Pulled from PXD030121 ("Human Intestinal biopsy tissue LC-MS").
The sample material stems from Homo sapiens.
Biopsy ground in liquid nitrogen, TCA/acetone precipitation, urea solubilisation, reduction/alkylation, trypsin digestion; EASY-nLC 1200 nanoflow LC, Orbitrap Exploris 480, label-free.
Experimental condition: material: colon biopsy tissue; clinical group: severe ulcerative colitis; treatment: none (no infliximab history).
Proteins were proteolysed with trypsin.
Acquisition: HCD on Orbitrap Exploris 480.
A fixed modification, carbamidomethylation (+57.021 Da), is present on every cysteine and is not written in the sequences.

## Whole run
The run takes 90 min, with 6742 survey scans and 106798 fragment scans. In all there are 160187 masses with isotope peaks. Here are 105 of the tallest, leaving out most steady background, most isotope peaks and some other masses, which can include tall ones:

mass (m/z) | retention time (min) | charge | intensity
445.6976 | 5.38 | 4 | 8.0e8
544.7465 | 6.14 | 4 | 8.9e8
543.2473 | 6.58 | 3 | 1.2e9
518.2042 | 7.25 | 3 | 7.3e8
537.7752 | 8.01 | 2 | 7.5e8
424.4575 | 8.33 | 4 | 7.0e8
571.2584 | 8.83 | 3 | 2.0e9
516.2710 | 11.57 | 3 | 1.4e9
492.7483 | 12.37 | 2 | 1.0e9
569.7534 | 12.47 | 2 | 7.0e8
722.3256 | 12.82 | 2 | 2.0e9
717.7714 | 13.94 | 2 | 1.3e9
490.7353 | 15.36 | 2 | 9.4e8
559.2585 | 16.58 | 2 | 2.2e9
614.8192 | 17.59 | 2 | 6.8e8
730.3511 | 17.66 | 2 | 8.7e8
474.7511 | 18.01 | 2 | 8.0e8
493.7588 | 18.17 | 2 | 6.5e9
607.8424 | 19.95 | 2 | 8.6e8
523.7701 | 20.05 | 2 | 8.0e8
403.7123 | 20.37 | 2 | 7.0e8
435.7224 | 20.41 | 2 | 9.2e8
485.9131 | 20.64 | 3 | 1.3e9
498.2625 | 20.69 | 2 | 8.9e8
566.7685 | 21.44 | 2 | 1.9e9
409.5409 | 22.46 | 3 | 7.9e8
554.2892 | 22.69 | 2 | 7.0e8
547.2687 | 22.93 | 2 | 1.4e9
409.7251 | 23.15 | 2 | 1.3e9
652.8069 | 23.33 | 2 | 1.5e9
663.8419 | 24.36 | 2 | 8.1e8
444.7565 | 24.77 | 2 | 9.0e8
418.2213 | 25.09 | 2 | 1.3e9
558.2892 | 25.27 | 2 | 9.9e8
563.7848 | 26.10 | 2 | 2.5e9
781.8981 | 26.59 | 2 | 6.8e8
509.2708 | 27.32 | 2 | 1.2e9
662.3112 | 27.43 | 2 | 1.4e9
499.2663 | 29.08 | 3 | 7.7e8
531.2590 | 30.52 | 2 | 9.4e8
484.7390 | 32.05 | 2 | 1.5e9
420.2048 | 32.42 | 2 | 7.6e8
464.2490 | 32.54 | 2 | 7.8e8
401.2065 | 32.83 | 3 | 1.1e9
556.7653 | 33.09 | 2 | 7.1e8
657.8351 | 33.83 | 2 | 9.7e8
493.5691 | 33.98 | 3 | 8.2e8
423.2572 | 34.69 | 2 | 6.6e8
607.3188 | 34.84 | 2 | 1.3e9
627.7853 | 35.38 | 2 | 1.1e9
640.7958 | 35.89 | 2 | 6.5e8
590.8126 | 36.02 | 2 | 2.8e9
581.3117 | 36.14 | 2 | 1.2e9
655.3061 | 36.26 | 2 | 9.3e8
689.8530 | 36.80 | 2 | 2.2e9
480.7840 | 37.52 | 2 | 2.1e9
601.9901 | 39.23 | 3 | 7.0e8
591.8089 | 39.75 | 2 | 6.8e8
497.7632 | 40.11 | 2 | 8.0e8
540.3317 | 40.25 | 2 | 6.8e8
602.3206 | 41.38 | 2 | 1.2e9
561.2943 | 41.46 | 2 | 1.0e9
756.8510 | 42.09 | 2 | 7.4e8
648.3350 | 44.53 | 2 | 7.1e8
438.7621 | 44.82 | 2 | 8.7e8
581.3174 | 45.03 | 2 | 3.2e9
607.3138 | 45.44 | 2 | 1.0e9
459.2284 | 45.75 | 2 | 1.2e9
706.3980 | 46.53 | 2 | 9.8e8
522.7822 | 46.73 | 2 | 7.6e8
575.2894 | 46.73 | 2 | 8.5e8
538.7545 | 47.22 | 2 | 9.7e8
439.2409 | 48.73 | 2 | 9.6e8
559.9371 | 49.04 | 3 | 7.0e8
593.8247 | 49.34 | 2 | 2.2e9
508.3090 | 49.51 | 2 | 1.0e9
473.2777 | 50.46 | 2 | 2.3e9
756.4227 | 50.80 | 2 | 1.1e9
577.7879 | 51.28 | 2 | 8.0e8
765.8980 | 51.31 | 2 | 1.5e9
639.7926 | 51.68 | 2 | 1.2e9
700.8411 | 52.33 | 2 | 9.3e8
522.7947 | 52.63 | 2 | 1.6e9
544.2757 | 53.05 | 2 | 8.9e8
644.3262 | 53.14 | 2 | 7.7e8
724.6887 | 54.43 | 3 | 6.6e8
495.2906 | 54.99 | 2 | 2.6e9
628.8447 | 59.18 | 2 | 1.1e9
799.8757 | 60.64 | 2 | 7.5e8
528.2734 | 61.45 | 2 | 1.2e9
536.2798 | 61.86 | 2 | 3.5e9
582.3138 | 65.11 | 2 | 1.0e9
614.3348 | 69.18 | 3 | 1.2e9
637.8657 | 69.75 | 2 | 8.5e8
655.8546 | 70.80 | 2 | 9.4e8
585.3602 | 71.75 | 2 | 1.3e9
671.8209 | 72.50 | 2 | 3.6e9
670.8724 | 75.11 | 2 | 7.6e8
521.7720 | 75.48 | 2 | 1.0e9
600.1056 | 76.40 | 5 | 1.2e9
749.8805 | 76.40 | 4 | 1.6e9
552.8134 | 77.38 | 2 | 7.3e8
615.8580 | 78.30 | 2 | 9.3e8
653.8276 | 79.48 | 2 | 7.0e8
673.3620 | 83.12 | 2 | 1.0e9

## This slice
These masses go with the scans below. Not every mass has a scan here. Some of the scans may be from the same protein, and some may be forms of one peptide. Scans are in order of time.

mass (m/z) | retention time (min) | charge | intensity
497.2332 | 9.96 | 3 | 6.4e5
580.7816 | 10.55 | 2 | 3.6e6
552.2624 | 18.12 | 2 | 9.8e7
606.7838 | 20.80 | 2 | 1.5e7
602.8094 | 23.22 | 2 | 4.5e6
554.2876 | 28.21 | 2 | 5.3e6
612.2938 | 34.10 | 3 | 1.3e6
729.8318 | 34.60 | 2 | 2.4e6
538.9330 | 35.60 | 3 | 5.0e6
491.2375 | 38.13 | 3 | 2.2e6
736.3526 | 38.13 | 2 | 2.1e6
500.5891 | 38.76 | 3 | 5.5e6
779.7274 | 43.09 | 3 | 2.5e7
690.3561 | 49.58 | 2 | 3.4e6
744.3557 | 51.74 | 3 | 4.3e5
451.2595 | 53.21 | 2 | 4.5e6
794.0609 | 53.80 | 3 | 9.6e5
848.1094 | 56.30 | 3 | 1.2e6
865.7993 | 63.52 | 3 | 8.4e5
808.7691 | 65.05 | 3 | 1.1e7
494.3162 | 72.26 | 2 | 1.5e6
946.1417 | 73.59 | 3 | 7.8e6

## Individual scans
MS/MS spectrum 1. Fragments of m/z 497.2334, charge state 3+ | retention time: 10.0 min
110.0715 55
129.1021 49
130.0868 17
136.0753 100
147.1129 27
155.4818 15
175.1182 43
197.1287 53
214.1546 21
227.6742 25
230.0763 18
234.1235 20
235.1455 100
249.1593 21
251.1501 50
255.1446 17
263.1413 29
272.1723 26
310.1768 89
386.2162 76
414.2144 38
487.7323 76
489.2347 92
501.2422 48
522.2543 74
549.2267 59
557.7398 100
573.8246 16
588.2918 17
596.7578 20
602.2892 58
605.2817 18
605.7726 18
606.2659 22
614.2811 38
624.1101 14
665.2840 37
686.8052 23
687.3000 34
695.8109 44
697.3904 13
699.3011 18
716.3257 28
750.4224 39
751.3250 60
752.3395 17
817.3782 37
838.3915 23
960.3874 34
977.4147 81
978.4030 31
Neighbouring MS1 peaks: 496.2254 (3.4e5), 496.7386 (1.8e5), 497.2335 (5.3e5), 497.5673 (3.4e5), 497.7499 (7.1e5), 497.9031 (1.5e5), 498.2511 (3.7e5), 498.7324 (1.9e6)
Best match: VYLHCTNTDNPR (99%)
Source protein: Heparanase (HPSE, Q9Y251)
Fragment annotation: 110.0715 [imm(H)] | 136.0753 [imm(Y)] | 175.1182 [y(1)] | 230.0763 [int. DN] | 235.1455 [a(2)] | 251.1501 [int. LH] | 255.1446 [y(2)-17] | 263.1413 [b(2)] | 272.1723 [y(2)] | 386.2162 [y(3)] | 414.2144 [int. YLH] | 501.2422 [y(4)] | 549.2267 [y(9)-17(2+)] | 557.7398 [y(9)(2+)] | 602.2892 [y(5)] | 605.2817 [y(10)-18(2+)] | 605.7726 [y(10)-17(2+)] | 614.2811 [y(10)(2+)] | 686.8052 [y(11)-18(2+)] | 687.3000 [y(11)-17(2+)] | 695.8109 [y(11)(2+)] | 699.3011 [y(6)-17] | 716.3257 [y(6)] | 817.3782 [y(7)] | 960.3874 [y(8)-17] | 977.4147 [y(8)]

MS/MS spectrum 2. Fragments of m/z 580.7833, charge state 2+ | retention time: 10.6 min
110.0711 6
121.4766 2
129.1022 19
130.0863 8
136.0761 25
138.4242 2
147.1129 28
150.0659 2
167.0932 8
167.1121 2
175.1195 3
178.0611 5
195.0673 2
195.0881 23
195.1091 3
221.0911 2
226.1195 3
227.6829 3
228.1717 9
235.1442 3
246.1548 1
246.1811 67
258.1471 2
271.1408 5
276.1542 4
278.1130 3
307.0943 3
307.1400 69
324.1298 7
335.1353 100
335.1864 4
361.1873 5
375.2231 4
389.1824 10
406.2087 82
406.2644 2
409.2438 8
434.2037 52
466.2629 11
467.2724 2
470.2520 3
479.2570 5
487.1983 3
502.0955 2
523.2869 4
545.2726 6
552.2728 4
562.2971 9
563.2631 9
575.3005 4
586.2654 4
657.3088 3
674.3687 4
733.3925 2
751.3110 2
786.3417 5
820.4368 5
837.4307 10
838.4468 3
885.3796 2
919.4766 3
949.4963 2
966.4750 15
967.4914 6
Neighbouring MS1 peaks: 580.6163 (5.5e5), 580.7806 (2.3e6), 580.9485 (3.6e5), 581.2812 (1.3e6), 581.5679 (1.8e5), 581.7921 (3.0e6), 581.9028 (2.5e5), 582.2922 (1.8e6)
Best match: GHEYVAEVEK (99%)
Source protein: Hematopoietic lineage cell-specific protein (HCLS1, P14317)
Fragment annotation: 110.0711 [imm(H)] | 129.1022 [y(1)-18] | 130.0863 [y(1)-17] | 136.0761 [imm(Y)] | 147.1129 [y(1)] | 167.0932 [a(2)] | 195.0881 [b(2)] | 258.1471 [y(2)-18] | 276.1542 [y(2)] | 324.1298 [b(3)] | 375.2231 [y(3)] | 434.2037 [b(8)-18(2+)] | 487.1983 [b(4)] | 552.2728 [y(9)(2+)] | 575.3005 [y(5)] | 586.2654 [b(5)] | 657.3088 [b(6)] | 674.3687 [y(6)] | 786.3417 [b(7)] | 837.4307 [y(7)] | 966.4750 [y(8)]

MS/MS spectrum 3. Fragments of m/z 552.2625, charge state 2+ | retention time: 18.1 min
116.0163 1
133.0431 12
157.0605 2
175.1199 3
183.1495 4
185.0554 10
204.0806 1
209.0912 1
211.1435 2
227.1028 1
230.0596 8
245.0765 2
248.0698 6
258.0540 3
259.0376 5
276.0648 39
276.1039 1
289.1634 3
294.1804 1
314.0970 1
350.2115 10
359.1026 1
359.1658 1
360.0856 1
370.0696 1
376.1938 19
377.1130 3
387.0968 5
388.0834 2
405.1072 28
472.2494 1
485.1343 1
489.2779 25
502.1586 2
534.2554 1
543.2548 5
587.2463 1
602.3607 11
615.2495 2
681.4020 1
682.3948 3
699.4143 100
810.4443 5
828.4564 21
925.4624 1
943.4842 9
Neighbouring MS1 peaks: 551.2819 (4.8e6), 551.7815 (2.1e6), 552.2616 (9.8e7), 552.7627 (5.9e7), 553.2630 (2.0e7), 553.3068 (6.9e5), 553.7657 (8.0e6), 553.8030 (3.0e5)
Best match: CDEPILSNR (99%)
Source protein: Phosphatidylethanolamine-binding protein 1 (PEBP1, P30086)
Fragment annotation: 133.0431 [a(1)] | 175.1199 [y(1)] | 183.1495 [int. PI-28] | 209.0912 [int. EP-18] | 211.1435 [int. PI] | 227.1028 [int. EP] | 245.0765 [int. DE] | 248.0698 [a(2)] | 258.0540 [b(2)-18] | 276.0648 [b(2)] | 289.1634 [y(2)] | 350.2115 [y(6)(2+)] | 359.1658 [y(3)-17] | 376.1938 [y(3)] | 377.1130 [a(3)] | 387.0968 [b(3)-18] | 405.1072 [b(3)] | 472.2494 [y(8)(2+)] | 489.2779 [y(4)] | 502.1586 [b(4)] | 543.2548 [p-18(2+)] | 587.2463 [a(5)] | 602.3607 [y(5)] | 615.2495 [b(5)] | 681.4020 [y(6)-18] | 682.3948 [y(6)-17] | 699.4143 [y(6)] | 810.4443 [y(7)-18] | 828.4564 [y(7)] | 943.4842 [y(8)]

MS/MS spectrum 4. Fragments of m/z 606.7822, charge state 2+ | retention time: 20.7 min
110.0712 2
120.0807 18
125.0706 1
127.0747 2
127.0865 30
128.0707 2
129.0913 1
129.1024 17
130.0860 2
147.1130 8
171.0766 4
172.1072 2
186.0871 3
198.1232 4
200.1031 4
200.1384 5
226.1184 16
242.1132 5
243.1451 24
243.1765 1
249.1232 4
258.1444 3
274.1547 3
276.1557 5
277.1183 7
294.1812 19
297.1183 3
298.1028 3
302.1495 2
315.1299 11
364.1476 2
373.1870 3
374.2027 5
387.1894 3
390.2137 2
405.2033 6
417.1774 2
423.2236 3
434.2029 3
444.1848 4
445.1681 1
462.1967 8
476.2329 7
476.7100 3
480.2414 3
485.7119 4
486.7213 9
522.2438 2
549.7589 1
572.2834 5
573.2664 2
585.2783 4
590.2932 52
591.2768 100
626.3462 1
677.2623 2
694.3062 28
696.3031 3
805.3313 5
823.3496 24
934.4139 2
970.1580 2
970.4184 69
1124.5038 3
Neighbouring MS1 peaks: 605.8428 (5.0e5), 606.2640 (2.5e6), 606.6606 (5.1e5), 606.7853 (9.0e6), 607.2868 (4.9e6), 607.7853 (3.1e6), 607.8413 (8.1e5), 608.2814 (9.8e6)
Best match: AK[+43.0058]FESMAEEK (85%)
Source protein: Hematopoietic lineage cell-specific protein (HCLS1, P14317)
Fragment annotation: 120.0807 [imm(F)] | 129.1024 [y(1)-18] | 130.0860 [y(1)-17] | 147.1130 [y(1)] | 226.1184 [b(2)-17] | 243.1451 [b(2)] | 258.1444 [y(2)-18] | 276.1557 [y(2)] | 364.1476 [int. FES] | 373.1870 [b(3)-17] | 387.1894 [y(3)-18] | 390.2137 [b(3)] | 476.2329 [y(4)] | 476.7100 [y(8)-18(2+)] | 485.7119 [y(8)(2+)] | 694.3062 [y(6)] | 805.3313 [y(7)-18] | 823.3496 [y(7)] | 970.4184 [y(8)]

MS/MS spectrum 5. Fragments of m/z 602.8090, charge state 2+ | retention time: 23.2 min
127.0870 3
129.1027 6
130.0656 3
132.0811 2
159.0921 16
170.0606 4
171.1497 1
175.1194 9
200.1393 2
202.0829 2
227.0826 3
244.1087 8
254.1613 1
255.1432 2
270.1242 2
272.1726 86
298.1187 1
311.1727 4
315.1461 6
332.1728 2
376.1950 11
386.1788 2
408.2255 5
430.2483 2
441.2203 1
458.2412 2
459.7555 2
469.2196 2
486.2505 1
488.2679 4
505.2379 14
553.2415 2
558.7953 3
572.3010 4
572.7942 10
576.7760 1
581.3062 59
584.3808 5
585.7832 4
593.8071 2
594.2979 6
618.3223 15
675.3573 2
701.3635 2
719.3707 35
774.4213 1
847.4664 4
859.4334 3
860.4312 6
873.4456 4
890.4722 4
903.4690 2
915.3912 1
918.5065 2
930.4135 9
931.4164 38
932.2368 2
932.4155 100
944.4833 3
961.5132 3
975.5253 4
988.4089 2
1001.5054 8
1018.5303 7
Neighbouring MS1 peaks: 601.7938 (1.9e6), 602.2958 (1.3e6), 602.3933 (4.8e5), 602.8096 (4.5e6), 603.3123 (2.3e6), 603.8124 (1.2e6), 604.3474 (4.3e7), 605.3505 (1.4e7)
Best match: WGAK[+43.0058]TIEGSGR (90%)
Source protein: Hematopoietic lineage cell-specific protein (HCLS1, P14317)
Fragment annotation: 159.0921 [imm(W)] | 175.1194 [y(1)] | 202.0829 [int. GSG] | 244.1087 [b(2)] | 315.1461 [b(3)] | 376.1950 [y(4)] | 469.2196 [b(4)-17] | 486.2505 [b(4)] | 505.2379 [y(5)] | 593.8071 [p-18(2+)] | 594.2979 [p-17(2+)] | 618.3223 [y(6)] | 701.3635 [y(7)-18] | 719.3707 [y(7)] | 873.4456 [y(8)-17] | 890.4722 [y(8)] | 944.4833 [y(9)-17] | 961.5132 [y(9)] | 1001.5054 [y(10)-17] | 1018.5303 [y(10)]

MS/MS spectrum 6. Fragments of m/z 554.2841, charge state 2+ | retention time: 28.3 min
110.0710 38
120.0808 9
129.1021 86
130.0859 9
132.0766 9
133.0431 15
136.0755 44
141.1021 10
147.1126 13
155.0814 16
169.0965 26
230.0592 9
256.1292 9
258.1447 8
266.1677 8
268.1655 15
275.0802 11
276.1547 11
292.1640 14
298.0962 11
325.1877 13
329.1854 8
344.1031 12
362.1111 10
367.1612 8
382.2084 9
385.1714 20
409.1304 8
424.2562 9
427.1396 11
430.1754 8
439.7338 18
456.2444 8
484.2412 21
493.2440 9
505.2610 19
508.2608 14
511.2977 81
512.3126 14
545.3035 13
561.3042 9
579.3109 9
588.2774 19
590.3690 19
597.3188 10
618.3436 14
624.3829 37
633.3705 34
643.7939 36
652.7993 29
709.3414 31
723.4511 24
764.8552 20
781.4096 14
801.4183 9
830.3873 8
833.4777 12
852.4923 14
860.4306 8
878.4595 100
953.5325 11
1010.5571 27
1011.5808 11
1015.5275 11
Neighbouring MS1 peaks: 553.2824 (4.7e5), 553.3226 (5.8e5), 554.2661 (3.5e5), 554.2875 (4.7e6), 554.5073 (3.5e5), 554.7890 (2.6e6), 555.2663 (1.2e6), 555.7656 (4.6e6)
Best match: CNSLPAK[+43.0058]FK (40%)
Source protein: Vacuolar protein sorting-associated protein 29 (VPS29, Q9UBQ0), if the peptide is right
Fragment annotation: 120.0808 [imm(F)] | 129.1021 [y(1)-18] | 130.0859 [y(1)-17] | 133.0431 [a(1)] | 147.1126 [y(1)] | 275.0802 [b(2)] | 344.1031 [b(3)-18] | 362.1111 [b(3)] | 633.3705 [y(5)]

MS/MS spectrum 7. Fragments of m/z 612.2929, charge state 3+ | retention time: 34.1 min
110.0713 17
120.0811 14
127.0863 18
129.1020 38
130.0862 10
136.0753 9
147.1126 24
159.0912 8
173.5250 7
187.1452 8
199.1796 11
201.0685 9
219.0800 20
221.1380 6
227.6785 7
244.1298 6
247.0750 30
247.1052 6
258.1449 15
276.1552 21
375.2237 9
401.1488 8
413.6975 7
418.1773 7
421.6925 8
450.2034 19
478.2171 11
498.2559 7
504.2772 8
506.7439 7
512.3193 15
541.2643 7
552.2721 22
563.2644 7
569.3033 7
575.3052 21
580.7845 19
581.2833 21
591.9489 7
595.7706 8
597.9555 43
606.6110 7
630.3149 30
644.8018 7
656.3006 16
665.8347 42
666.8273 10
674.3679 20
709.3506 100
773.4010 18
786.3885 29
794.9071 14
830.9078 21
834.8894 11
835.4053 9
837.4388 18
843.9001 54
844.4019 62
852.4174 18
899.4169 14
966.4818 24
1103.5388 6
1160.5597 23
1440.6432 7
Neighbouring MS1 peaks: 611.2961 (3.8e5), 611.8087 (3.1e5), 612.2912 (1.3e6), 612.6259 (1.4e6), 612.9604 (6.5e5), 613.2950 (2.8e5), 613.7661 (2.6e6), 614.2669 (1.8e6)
Against scan 2, this peptide measures about 674.30 Da heavier. The peaks in common include scan 2's y(1), y(2), y(3), y(5), y(6), y(7), y(8) and y(9)(2+).
Best match: MDK[+43.0058]SAVGHEYVAEVEK (90%)
Source protein: Hematopoietic lineage cell-specific protein (HCLS1, P14317)
Fragment annotation: 110.0713 [imm(H)] | 129.1020 [y(1)-18] | 130.0862 [y(1)-17] | 136.0753 [imm(Y)] | 147.1126 [y(1)] | 219.0800 [a(2)] | 247.0750 [b(2)] | 258.1449 [y(2)-18] | 276.1552 [y(2)] | 375.2237 [y(3)] | 401.1488 [b(3)-17] | 418.1773 [b(3)] | 552.2721 [y(9)(2+)] | 575.3052 [y(5)] | 580.7845 [y(10)(2+)] | 581.2833 [y(10)(2+) 13C] | 606.6110 [p-17(3+)] | 630.3149 [y(11)(2+)] | 665.8347 [y(12)(2+)] | 674.3679 [y(6)] | 709.3506 [y(13)(2+)] | 786.3885 [y(14)-17(2+)] | 794.9071 [y(14)(2+)] | 837.4388 [y(7)] | 843.9001 [y(15)-17(2+)] | 844.4019 [y(15)-17(2+) 13C] | 852.4174 [y(15)(2+)] | 966.4818 [y(8)] | 1103.5388 [y(9)] | 1160.5597 [y(10)]

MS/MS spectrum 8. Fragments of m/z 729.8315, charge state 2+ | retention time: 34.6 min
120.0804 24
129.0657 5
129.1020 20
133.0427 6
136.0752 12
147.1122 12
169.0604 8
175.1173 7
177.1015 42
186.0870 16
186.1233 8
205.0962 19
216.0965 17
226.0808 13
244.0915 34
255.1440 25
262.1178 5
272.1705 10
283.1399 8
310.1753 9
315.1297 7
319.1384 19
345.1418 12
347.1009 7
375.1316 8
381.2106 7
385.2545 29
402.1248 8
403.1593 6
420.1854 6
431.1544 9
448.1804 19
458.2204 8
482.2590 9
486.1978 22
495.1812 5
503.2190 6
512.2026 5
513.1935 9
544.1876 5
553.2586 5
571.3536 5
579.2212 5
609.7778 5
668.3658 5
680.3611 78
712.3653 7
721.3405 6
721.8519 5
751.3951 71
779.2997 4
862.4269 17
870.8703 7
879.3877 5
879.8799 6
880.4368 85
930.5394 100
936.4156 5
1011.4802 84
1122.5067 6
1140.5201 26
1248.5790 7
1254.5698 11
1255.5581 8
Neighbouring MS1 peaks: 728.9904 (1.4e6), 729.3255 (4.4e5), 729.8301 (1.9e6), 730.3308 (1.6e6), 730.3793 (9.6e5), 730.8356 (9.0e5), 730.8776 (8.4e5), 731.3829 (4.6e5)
Best match: GFNEMEAPTTAYK (99%)
Source protein: Hematopoietic lineage cell-specific protein (HCLS1, P14317)
Fragment annotation: 120.0804 [imm(F)] | 129.1020 [y(1)-18] | 136.0752 [imm(Y)] | 147.1122 [y(1)] | 177.1015 [a(2)] | 205.0962 [b(2)] | 216.0965 [int. NE-28] | 226.0808 [int. NE-18] | 244.0915 [int. NE] | 262.1178 [int. FN] | 310.1753 [y(2)] | 319.1384 [b(3)] | 375.1316 [int. NEM] | 381.2106 [y(3)] | 420.1854 [a(4)] | 431.1544 [b(4)-17] | 448.1804 [b(4)] | 482.2590 [y(4)] | 579.2212 [b(5)] | 680.3611 [y(6)] | 751.3951 [y(7)] | 779.2997 [b(7)] | 862.4269 [y(8)-18] | 880.4368 [y(8)] | 1011.4802 [y(9)] | 1122.5067 [y(10)-18] | 1140.5201 [y(10)] | 1254.5698 [y(11)]

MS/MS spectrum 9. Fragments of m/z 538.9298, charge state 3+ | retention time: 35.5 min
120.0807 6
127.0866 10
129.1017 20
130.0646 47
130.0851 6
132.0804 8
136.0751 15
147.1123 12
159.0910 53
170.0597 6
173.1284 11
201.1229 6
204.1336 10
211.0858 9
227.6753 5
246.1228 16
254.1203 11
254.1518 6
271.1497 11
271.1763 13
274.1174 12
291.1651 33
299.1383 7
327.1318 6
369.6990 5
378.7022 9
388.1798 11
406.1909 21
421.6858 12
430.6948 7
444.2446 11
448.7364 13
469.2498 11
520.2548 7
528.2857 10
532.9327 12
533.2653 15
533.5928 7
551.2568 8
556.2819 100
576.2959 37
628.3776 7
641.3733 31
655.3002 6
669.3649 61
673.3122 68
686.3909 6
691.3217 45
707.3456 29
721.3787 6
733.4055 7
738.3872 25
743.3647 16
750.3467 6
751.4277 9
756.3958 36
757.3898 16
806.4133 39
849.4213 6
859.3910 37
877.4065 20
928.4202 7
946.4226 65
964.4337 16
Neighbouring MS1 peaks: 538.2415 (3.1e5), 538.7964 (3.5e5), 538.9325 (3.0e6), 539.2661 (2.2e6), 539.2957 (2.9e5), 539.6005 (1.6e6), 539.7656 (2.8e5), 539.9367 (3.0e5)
Best match: NRPTSISWD[-18.0106]GLDSGK (90%)
Source protein: Phosphatidylethanolamine-binding protein 1 (PEBP1, P30086)
Fragment annotation: 129.1017 [y(1)-18] | 130.0851 [y(1)-17] | 147.1123 [y(1)] | 159.0910 [imm(W)] | 173.1284 [int. SI-28] | 201.1229 [int. SI] | 204.1336 [y(2)] | 246.1228 [int. SW-28] | 254.1203 [b(2)-17] | 271.1497 [b(2)] | 274.1174 [int. SW] | 291.1651 [y(3)] | 369.6990 [b(7)-18(2+)] | 378.7022 [b(7)(2+)] | 388.1798 [y(4)-18] | 406.1909 [y(4)] | 421.6858 [y(8)-17(2+)] | 469.2498 [b(4)] | 520.2548 [b(9)(2+)] | 528.2857 [a(5)] | 532.9327 [p-18(3+)] | 533.2653 [p-18(3+) 13C] | 556.2819 [b(5)] | 576.2959 [y(6)] | 641.3733 [a(6)] | 655.3002 [y(7)-18] | 669.3649 [b(6)] | 673.3122 [y(7)] | 738.3872 [b(7)-18] | 756.3958 [b(7)] | 859.3910 [y(8)] | 928.4202 [y(9)-18] | 946.4226 [y(9)]

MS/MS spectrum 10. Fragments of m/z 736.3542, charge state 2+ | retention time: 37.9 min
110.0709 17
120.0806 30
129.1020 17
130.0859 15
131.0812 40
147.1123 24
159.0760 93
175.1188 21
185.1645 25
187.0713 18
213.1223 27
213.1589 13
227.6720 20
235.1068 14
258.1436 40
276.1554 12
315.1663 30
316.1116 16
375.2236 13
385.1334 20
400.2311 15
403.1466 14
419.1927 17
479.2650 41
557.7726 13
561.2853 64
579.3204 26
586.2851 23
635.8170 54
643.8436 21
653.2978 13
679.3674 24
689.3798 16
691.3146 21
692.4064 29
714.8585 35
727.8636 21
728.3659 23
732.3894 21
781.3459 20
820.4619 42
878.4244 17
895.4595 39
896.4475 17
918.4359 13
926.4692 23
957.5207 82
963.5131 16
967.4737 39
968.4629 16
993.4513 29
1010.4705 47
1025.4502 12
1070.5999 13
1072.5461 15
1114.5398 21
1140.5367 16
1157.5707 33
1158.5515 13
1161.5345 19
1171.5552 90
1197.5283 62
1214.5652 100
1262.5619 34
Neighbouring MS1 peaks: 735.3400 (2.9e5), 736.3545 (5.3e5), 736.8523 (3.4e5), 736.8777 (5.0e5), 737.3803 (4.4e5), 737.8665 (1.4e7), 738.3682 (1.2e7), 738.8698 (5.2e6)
Best match: SAVGFDYK[+43.0058]GEVEK (90%)
Source protein: Hematopoietic lineage cell-specific protein (HCLS1, P14317)
Fragment annotation: 120.0806 [imm(F)] | 129.1020 [y(1)-18] | 130.0859 [y(1)-17] | 131.0812 [a(2)] | 147.1123 [y(1)] | 159.0760 [b(2)] | 258.1436 [b(3)] | 276.1554 [y(2)] | 315.1663 [b(4)] | 375.2236 [y(3)] | 419.1927 [int. VGFD] | 561.2853 [y(5)] | 732.3894 [y(6)] | 878.4244 [y(7)-17] | 895.4595 [y(7)] | 993.4513 [y(8)-17] | 1010.4705 [y(8)] | 1197.5283 [y(10)-17] | 1214.5652 [y(10)]

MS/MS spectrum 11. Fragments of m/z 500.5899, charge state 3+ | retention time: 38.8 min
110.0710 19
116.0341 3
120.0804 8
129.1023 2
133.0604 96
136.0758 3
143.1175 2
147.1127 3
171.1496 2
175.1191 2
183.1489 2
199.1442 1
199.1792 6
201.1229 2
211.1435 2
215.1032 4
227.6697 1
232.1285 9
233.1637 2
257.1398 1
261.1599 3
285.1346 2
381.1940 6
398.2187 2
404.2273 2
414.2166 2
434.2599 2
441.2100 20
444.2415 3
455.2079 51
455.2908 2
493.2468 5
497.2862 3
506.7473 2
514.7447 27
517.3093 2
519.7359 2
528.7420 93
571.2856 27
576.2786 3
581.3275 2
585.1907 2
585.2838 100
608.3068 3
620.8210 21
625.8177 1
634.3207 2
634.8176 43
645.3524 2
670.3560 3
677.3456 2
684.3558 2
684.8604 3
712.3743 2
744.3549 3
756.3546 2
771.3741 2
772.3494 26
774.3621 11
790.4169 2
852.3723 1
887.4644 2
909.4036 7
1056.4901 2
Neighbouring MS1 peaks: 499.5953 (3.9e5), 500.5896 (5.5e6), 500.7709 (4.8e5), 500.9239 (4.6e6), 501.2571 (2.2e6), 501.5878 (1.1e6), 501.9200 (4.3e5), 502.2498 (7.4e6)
Best match: YREWHHFLVVN (99%)
Source protein: Phosphatidylethanolamine-binding protein 1 (PEBP1, P30086)
Fragment annotation: 110.0710 [imm(H)] | 116.0341 [y(1)-17] | 120.0804 [imm(F)] | 133.0604 [y(1)] | 136.0758 [imm(Y)] | 171.1496 [int. VV-28] | 199.1442 [int. VV] | 215.1032 [y(2)-17] | 232.1285 [y(2)] | 233.1637 [int. FL-28] | 257.1398 [int. HF-28] | 261.1599 [int. FL] | 285.1346 [int. HF] | 398.2187 [int. HFL] | 455.2079 [b(6)(2+)] | 497.2862 [int. HFLV] | 519.7359 [b(7)-18(2+)] | 528.7420 [b(7)(2+)] | 576.2786 [b(8)-18(2+)] | 585.2838 [b(8)(2+)] | 625.8177 [b(9)-18(2+)] | 634.8176 [b(9)(2+)] | 684.3558 [b(10)(2+)] | 744.3549 [a(5)] | 772.3494 [b(5)] | 909.4036 [b(6)]

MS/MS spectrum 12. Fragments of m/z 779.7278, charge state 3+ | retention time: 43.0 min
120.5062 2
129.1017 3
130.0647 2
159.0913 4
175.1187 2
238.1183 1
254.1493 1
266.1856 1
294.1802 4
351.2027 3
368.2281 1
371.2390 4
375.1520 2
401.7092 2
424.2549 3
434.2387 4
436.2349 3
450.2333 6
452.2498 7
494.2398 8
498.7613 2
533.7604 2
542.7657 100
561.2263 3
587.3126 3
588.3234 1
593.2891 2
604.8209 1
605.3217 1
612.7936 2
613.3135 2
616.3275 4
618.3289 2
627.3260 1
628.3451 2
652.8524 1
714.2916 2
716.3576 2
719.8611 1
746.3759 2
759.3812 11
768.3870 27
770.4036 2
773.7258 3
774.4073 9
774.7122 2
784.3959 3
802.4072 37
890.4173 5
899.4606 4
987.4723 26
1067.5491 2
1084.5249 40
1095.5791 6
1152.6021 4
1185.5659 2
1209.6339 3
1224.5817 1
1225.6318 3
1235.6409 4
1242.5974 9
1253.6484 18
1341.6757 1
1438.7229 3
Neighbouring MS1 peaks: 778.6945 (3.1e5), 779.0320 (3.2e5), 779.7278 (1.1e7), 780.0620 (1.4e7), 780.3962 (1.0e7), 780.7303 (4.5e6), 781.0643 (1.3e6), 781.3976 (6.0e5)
Best match: KISSEAWPPVGTPPSSESEPVR (99%)
Source protein: Hematopoietic lineage cell-specific protein (HCLS1, P14317)
Fragment annotation: 159.0913 [imm(W)] | 175.1187 [y(1)] | 254.1493 [int. PVG] | 294.1802 [int. PPV] | 351.2027 [int. PPVG] | 371.2390 [y(3)] | 375.1520 [int. SSEA] | 401.7092 [b(7)(2+)] | 450.2333 [b(8)(2+)] | 452.2498 [int. PPVGT] | 494.2398 [y(9)(2+)] | 498.7613 [b(9)(2+)] | 533.7604 [y(10)-18(2+)] | 542.7657 [y(10)(2+)] | 587.3126 [y(5)] | 593.2891 [y(11)(2+)] | 612.7936 [y(12)-18(2+)] | 616.3275 [b(6)] | 618.3289 [b(12)-18(2+)] | 627.3260 [b(12)(2+)] | 716.3576 [y(6)] | 719.8611 [y(14)(2+)] | 759.3812 [b(15)-17(2+)] | 768.3870 [y(15)(2+)] | 773.7258 [p-18(3+)] | 774.4073 [a(7)] | 784.3959 [b(7)-18] | 802.4072 [b(7)] | 890.4173 [y(8)] | 899.4606 [b(8)] | 987.4723 [y(9)] | 1084.5249 [y(10)] | 1095.5791 [b(10)] | 1152.6021 [b(11)] | 1185.5659 [y(11)] | 1224.5817 [y(12)-18] | 1235.6409 [b(12)-18] | 1242.5974 [y(12)] | 1253.6484 [b(12)] | 1438.7229 [y(14)]

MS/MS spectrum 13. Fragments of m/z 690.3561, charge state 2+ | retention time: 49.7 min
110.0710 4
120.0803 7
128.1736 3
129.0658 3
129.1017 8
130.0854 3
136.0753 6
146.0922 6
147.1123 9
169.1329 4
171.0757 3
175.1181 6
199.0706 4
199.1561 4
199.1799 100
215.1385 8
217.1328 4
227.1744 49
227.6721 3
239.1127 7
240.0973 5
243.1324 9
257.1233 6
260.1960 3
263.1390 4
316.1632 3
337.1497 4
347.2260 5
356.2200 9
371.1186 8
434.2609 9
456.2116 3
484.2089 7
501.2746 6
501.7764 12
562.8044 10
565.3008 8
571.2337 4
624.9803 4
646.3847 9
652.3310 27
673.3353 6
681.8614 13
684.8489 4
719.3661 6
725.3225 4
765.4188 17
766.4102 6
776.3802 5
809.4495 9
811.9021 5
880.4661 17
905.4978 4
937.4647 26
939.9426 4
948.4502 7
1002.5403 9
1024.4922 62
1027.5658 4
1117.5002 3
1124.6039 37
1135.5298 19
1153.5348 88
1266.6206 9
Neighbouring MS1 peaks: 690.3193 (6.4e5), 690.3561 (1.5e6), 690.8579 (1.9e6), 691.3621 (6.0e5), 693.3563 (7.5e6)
Best match: LLESGDLSMSSIK (99%)
Source protein: AP-3 complex subunit delta-1 (AP3D1, O14617)
Fragment annotation: 129.1017 [y(1)-18] | 130.0854 [y(1)-17] | 147.1123 [y(1)] | 199.1799 [a(2)] | 215.1385 [int. LE-28] | 227.1744 [b(2)] | 243.1324 [int. LE] | 260.1960 [y(2)] | 347.2260 [y(3)] | 356.2200 [b(3)] | 434.2609 [y(4)] | 565.3008 [y(5)] | 652.3310 [y(6)] | 765.4188 [y(7)] | 937.4647 [y(9)] | 1024.4922 [y(10)] | 1135.5298 [y(11)-18] | 1153.5348 [y(11)] | 1266.6206 [y(12)]

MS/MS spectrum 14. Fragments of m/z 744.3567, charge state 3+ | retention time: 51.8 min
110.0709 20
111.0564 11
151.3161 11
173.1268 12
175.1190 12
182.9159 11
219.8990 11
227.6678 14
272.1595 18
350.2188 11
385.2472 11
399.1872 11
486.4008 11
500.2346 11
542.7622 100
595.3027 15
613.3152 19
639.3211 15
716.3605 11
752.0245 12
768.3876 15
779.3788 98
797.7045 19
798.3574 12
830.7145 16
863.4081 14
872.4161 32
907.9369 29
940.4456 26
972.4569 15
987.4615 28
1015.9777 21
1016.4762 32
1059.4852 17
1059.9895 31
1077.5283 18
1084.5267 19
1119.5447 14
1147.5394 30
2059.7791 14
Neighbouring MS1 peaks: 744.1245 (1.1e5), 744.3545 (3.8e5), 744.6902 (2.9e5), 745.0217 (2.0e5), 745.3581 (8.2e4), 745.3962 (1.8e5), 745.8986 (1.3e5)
Best match: ISSEAWPPVGTPPSSESEPVR and a sodium ion in place of a proton (+21.982 Da), position not fixed by the fragments (40%)
Source protein: Hematopoietic lineage cell-specific protein (HCLS1, P14317), if the peptide is right
Fragment annotation: 173.1268 [a(2)] | 175.1190 [y(1)] | 542.7622 [y(10)(2+)] | 716.3605 [y(6)] | 768.3876 [y(15)(2+)] | 872.4161 [y(8)-18] | 972.4569 [y(18)(2+)] | 987.4615 [y(9)] | 1015.9777 [y(19)(2+)] | 1016.4762 [y(19)(2+) 13C] | 1059.4852 [y(20)(2+)] | 1059.9895 [y(20)(2+) 13C] | 1084.5267 [y(10)] | 1119.5447 [a(11)] | 1147.5394 [b(11)]

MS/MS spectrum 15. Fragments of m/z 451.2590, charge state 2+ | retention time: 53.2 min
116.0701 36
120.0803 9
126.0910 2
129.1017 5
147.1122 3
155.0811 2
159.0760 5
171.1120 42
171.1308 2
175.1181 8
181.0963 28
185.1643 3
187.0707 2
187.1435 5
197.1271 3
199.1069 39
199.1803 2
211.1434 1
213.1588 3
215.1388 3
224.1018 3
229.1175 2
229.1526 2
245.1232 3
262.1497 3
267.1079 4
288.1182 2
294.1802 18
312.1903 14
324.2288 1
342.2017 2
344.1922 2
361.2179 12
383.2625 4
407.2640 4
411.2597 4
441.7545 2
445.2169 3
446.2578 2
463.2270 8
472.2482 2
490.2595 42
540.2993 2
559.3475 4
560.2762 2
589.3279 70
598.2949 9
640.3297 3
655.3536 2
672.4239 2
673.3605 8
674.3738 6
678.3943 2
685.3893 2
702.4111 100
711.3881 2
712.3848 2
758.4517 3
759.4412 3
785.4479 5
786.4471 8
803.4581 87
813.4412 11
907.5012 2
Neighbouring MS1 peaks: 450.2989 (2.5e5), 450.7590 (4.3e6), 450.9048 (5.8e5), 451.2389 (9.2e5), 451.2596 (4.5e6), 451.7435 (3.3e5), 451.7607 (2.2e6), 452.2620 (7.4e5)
Best match: EHPVPLLP (75%)
Source protein: Hematopoietic lineage cell-specific protein (HCLS1, P14317), if the peptide is right
Fragment annotation: 116.0701 [y(1)] | 211.1434 [y(2)-18] | 229.1526 [y(2)] | 267.1079 [b(2)] | 324.2288 [y(3)-18] | 445.2169 [b(4)-18] | 463.2270 [b(4)] | 560.2762 [b(5)] | 655.3536 [b(6)-18] | 673.3605 [b(6)] | 758.4517 [a(7)] | 786.4471 [b(7)]

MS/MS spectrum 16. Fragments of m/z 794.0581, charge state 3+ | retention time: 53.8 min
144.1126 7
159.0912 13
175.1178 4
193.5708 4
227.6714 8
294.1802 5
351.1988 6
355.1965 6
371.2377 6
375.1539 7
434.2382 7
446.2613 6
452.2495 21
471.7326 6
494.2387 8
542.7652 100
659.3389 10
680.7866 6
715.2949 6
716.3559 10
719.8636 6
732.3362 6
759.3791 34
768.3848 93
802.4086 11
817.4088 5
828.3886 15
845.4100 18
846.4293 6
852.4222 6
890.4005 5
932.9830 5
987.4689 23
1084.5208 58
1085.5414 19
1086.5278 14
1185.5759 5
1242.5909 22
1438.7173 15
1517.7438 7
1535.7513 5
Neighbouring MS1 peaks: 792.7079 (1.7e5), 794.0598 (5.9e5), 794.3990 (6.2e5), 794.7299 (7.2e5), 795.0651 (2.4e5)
Best match: K[+43.0058]ISSEAWPPVGTPPSSESEPVR (30%) or [+43.0058]-KISSEAWPPVGTPPSSESEPVR (5%)
Positional isomers that this scan does not fully resolve.
Source protein: Hematopoietic lineage cell-specific protein (HCLS1, P14317), if the peptide is right
Fragment annotation (first sequence): 144.1126 [a(1)] | 159.0912 [imm(W)] | 175.1178 [y(1)] | 294.1802 [int. PPV] | 351.1988 [int. PPVG] | 355.1965 [b(3)-17] | 371.2377 [y(3)] | 452.2495 [int. PPVGT] | 471.7326 [b(8)(2+)] | 494.2387 [y(9)(2+)] | 542.7652 [y(10)(2+)] | 659.3389 [b(6)] | 716.3559 [y(6)] | 719.8636 [y(14)(2+)] | 759.3791 [y(15)-18(2+)] | 768.3848 [y(15)(2+)] | 828.3886 [b(7)-17] | 845.4100 [b(7)] | 852.4222 [y(16)-18(2+)] | 987.4689 [y(9)] | 1084.5208 [y(10)] | 1185.5759 [y(11)] | 1242.5909 [y(12)] | 1438.7173 [y(14)] | 1517.7438 [y(15)-18] | 1535.7513 [y(15)]

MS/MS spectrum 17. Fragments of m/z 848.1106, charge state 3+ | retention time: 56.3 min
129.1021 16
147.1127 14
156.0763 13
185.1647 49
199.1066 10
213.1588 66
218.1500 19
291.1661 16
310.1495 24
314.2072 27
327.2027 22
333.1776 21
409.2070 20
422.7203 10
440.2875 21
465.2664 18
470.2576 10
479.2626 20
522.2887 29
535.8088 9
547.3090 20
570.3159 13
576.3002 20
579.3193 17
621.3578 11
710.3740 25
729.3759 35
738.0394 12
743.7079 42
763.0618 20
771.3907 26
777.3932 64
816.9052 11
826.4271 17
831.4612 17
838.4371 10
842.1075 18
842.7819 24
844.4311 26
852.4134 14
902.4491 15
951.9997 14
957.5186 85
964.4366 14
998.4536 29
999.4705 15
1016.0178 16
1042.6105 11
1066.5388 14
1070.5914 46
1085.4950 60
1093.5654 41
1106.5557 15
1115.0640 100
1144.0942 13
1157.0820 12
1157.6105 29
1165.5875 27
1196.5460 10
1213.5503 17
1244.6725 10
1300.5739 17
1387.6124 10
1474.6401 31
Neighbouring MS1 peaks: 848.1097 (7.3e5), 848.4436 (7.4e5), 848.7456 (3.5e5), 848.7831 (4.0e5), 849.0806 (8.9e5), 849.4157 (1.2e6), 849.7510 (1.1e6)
Against scan 9, this peptide measures about 927.54 Da heavier. The peaks in common include that scan's y(1), y(3) and y(6).
Best match: VLTPTQVK[+43.0058]NRPTSISWDGLDSGK (90%)
Source protein: Phosphatidylethanolamine-binding protein 1 (PEBP1, P30086)
Fragment annotation: 129.1021 [y(1)-18] | 147.1127 [y(1)] | 185.1647 [a(2)] | 213.1588 [b(2)] | 291.1661 [y(3)] | 314.2072 [b(3)] | 576.3002 [y(6)] | 743.7079 [y(20)(3+)] | 777.3932 [y(21)(3+)] | 816.9052 [y(15)(2+)] | 842.1075 [p-18(3+)] | 902.4491 [y(16)(2+)] | 964.4366 [y(9)] | 1016.0178 [y(18)(2+)] | 1066.5388 [y(19)(2+)] | 1106.5557 [y(20)-17(2+)] | 1115.0640 [y(20)(2+)] | 1157.0820 [y(21)-17(2+)] | 1165.5875 [y(21)(2+)]

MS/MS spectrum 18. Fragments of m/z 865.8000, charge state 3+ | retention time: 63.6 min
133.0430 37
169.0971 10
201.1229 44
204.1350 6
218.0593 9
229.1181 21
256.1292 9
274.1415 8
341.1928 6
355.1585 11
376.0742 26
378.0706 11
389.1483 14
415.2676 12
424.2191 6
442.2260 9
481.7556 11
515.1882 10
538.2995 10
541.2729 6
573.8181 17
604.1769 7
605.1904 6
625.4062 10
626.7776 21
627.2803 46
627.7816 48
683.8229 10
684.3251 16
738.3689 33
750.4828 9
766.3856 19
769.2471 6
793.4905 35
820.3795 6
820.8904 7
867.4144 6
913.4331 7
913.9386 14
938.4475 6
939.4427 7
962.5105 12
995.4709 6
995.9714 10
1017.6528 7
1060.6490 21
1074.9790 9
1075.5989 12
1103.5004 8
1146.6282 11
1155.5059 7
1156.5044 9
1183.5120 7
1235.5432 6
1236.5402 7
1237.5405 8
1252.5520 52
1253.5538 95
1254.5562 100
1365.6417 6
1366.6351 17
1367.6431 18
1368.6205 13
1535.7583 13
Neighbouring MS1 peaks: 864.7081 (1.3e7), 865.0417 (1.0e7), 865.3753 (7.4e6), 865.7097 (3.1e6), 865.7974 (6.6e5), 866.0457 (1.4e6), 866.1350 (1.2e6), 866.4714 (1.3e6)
Best match: RSPEAPQPVIAMEEPAVPAPLPK[+43.0058]K (30%) or RSPEAPQPVIAMEEPAVPAPLPKK[+43.0058] (10%)
Positional isomers that this scan does not fully resolve.
Source protein: Hematopoietic lineage cell-specific protein (HCLS1, P14317), if the peptide is right
Fragment annotation (first sequence): 341.1928 [b(3)] | 415.2676 [y(3)] | 481.7556 [b(9)(2+)] | 538.2995 [b(10)(2+)] | 541.2729 [b(5)] | 573.8181 [b(11)(2+)] | 625.4062 [y(5)] | 766.3856 [b(7)] | 793.4905 [y(7)] | 962.5105 [b(9)] | 1060.6490 [y(10)] | 1075.5989 [b(10)] | 1146.6282 [b(11)] | 1535.7583 [b(14)]

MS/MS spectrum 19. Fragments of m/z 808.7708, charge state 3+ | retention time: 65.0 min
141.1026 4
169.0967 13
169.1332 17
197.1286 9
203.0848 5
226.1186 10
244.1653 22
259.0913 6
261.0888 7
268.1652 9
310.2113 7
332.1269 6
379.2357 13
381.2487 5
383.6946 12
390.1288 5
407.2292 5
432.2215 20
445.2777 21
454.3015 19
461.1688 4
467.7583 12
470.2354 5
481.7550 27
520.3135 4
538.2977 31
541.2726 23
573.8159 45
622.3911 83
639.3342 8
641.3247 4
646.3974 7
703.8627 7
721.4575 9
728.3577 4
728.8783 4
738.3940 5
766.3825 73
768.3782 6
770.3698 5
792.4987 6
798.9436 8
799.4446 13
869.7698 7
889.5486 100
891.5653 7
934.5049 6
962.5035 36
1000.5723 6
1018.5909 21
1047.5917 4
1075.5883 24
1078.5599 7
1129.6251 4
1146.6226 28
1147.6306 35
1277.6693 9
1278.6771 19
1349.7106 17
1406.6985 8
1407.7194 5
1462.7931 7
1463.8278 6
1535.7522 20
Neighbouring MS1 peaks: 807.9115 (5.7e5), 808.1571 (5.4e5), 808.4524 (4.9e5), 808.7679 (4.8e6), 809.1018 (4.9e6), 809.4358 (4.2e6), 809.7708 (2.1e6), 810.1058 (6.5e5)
Best match: RSPEAPQPVIAMEEPAVPAPLPK (99%)
Source protein: Hematopoietic lineage cell-specific protein (HCLS1, P14317)
Fragment annotation: 141.1026 [int. AP-28] | 169.0967 [int. AP] | 169.1332 [int. PV-28] | 197.1286 [int. PV] | 203.0848 [int. AM] | 226.1186 [int. PQ] | 244.1653 [y(2)] | 259.0913 [int. EE] | 261.0888 [int. ME] | 268.1652 [int. PAV] | 310.2113 [int. PVI] | 332.1269 [int. AME] | 379.2357 [int. PAPL] | 381.2487 [int. PVIA] | 383.6946 [b(7)(2+)] | 432.2215 [b(8)(2+)] | 445.2777 [y(9)(2+)] | 454.3015 [y(4)] | 461.1688 [int. AMEE] | 470.2354 [b(4)] | 481.7550 [b(9)(2+)] | 538.2977 [b(10)(2+)] | 541.2726 [b(5)] | 573.8159 [b(11)(2+)] | 622.3911 [y(6)] | 639.3342 [b(12)(2+)] | 703.8627 [b(13)(2+)] | 721.4575 [y(7)] | 766.3825 [b(7)] | 768.3782 [b(14)(2+)] | 792.4987 [y(8)] | 889.5486 [y(9)] | 934.5049 [a(9)] | 962.5035 [b(9)] | 1000.5723 [y(10)-18] | 1018.5909 [y(10)] | 1047.5917 [a(10)] | 1075.5883 [b(10)] | 1129.6251 [y(11)-18] | 1146.6226 [b(11)] | 1147.6306 [y(11)] | 1277.6693 [b(12)] | 1278.6771 [y(12)] | 1349.7106 [y(13)] | 1406.6985 [b(13)] | 1462.7931 [y(14)] | 1535.7522 [b(14)]

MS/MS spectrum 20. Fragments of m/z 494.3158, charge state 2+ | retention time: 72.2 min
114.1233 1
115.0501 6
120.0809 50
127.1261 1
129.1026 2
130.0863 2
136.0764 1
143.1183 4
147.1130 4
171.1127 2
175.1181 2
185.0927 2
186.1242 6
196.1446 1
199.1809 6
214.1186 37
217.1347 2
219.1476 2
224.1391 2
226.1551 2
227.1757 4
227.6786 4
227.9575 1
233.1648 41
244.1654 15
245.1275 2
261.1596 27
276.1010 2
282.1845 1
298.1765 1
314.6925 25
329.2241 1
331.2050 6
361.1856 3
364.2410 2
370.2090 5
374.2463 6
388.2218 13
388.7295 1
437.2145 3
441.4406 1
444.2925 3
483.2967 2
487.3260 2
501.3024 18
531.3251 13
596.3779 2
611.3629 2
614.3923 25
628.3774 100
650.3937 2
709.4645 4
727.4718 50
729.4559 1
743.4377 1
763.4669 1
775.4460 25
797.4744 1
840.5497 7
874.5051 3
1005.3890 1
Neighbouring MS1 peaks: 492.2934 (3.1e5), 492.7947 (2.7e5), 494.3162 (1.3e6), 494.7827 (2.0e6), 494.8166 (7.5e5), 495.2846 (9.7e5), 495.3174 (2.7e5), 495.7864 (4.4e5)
Best match: FLILLGSPK (99%)
Source protein: Heparanase (HPSE, Q9Y251)
Fragment annotation: 120.0809 [imm(F)] | 129.1026 [y(1)-18] | 130.0863 [y(1)-17] | 143.1183 [int. LG-28] | 147.1130 [y(1)] | 171.1127 [int. LG] | 185.0927 [int. SP] | 199.1809 [int. LI-28] | 226.1551 [y(2)-18] | 227.1757 [int. LI] | 233.1648 [a(2)] | 244.1654 [y(2)] | 261.1596 [b(2)] | 364.2410 [y(7)(2+)] | 370.2090 [y(4)-18] | 374.2463 [b(3)] | 388.2218 [y(4)] | 483.2967 [y(5)-18] | 487.3260 [b(4)] | 501.3024 [y(5)] | 596.3779 [y(6)-18] | 614.3923 [y(6)] | 709.4645 [y(7)-18] | 727.4718 [y(7)] | 840.5497 [y(8)]

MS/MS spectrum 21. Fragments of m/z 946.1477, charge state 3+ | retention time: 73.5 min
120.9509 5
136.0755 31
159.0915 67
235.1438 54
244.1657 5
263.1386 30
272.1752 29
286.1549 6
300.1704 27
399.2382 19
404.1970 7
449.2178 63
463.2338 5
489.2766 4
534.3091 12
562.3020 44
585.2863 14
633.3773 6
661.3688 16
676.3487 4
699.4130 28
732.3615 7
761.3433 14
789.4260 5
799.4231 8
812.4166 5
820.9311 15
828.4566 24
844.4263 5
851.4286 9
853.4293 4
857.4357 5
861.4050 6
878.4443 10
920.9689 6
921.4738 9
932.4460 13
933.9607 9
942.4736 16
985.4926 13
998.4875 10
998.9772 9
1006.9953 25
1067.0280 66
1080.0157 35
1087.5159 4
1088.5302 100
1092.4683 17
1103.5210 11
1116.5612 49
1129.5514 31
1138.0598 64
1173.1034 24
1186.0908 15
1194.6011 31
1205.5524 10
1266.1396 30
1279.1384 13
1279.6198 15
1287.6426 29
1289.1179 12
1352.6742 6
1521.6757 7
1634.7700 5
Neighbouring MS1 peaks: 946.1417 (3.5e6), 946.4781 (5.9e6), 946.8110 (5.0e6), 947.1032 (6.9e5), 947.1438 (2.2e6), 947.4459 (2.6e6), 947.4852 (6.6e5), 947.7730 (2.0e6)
Against scan 3, this peptide measures about 1732.91 Da heavier. Shared peaks include scan 3's y(4), y(6) and y(7).
Best match: YVWLVYEQDRPLK[+43.0058]CDEPILSNR (80%)
Source protein: Phosphatidylethanolamine-binding protein 1 (PEBP1, P30086), if the peptide is right
Fragment annotation: 136.0755 [imm(Y)] | 159.0915 [imm(W)] | 235.1438 [a(2)] | 263.1386 [b(2)] | 272.1752 [int. WL-28] | 286.1549 [int. VW] | 300.1704 [int. WL] | 399.2382 [int. VWL] | 449.2178 [b(3)] | 489.2766 [y(4)] | 534.3091 [a(4)] | 562.3020 [b(4)] | 633.3773 [a(5)] | 661.3688 [b(5)] | 699.4130 [y(6)] | 812.4166 [y(13)-17(2+)] | 820.9311 [y(13)(2+)] | 828.4566 [y(7)] | 878.4443 [y(14)(2+)] | 933.9607 [y(15)-17(2+)] | 942.4736 [y(15)(2+)] | 998.4875 [y(16)-17(2+)] | 1006.9953 [y(16)(2+)] | 1080.0157 [y(17)-17(2+)] | 1088.5302 [y(17)(2+)] | 1103.5210 [y(9)] | 1129.5514 [y(18)-17(2+)] | 1138.0598 [y(18)(2+)] | 1186.0908 [y(19)-17(2+)] | 1194.6011 [y(19)(2+)] | 1279.1384 [y(20)-17(2+)] | 1287.6426 [y(20)(2+)] | 1352.6742 [b(10)]

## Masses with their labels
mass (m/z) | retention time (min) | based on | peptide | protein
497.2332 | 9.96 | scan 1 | VYLHCTNTDNPR | HPSE
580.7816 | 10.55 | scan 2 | GHEYVAEVEK | HCLS1
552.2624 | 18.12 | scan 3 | CDEPILSNR | PEBP1
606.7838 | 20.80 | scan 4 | AK[+43.0058]FESMAEEK | HCLS1
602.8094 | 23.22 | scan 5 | WGAK[+43.0058]TIEGSGR | HCLS1
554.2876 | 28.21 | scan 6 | CNSLPAK[+43.0058]FK (only a guess) | VPS29, if the peptide is right
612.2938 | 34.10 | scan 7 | MDK[+43.0058]SAVGHEYVAEVEK | HCLS1
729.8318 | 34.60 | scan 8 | GFNEMEAPTTAYK | HCLS1
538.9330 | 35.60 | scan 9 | NRPTSISWD[-18.0106]GLDSGK | PEBP1
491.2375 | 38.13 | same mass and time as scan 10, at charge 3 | SAVGFDYK[+43.0058]GEVEK | HCLS1
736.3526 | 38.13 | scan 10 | SAVGFDYK[+43.0058]GEVEK | HCLS1
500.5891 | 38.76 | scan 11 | YREWHHFLVVN | PEBP1
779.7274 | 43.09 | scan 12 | KISSEAWPPVGTPPSSESEPVR | HCLS1
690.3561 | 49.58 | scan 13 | LLESGDLSMSSIK | AP3D1
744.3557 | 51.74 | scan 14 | ISSEAWPPVGTPPSSESEPVR + a sodium ion in place of a proton (+21.982 Da) (site open) (only a guess) | HCLS1, if the peptide is right
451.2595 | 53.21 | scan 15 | EHPVPLLP (uncertain) | HCLS1, if the peptide is right
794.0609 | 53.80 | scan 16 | K[+43.0058]ISSEAWPPVGTPPSSESEPVR (only a guess) | HCLS1, if the peptide is right
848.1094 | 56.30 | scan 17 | VLTPTQVK[+43.0058]NRPTSISWDGLDSGK | PEBP1
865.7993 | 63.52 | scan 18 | RSPEAPQPVIAMEEPAVPAPLPK[+43.0058]K (only a guess) | HCLS1, if the peptide is right
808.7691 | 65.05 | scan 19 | RSPEAPQPVIAMEEPAVPAPLPK | HCLS1
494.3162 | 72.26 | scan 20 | FLILLGSPK | HPSE
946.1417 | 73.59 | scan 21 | YVWLVYEQDRPLK[+43.0058]CDEPILSNR (uncertain) | PEBP1, if the peptide is right

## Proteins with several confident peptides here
- Scans 1 and 20: 2 peptides of Heparanase (HPSE, Q9Y251). These scans cover residues 71-79 and 433-444 of its 543 residues.
- Scans 2, 4, 5, 7, 8, 10, 12 and 19: 8 peptides of Hematopoietic lineage cell-specific protein (HCLS1, P14317). These scans cover residues 38-48, 94-109, 134-146, 211-223, 240-249 and 274-318 of its 486 residues. Scans 14, 15, 16 and 18 may belong here too.
- Scans 3, 9, 11 and 17: 4 peptides of Phosphatidylethanolamine-binding protein 1 (PEBP1, P30086). These scans cover residues 40-62, 81-91 and 133-141 of its 187 residues. Scan 21 may belong here too.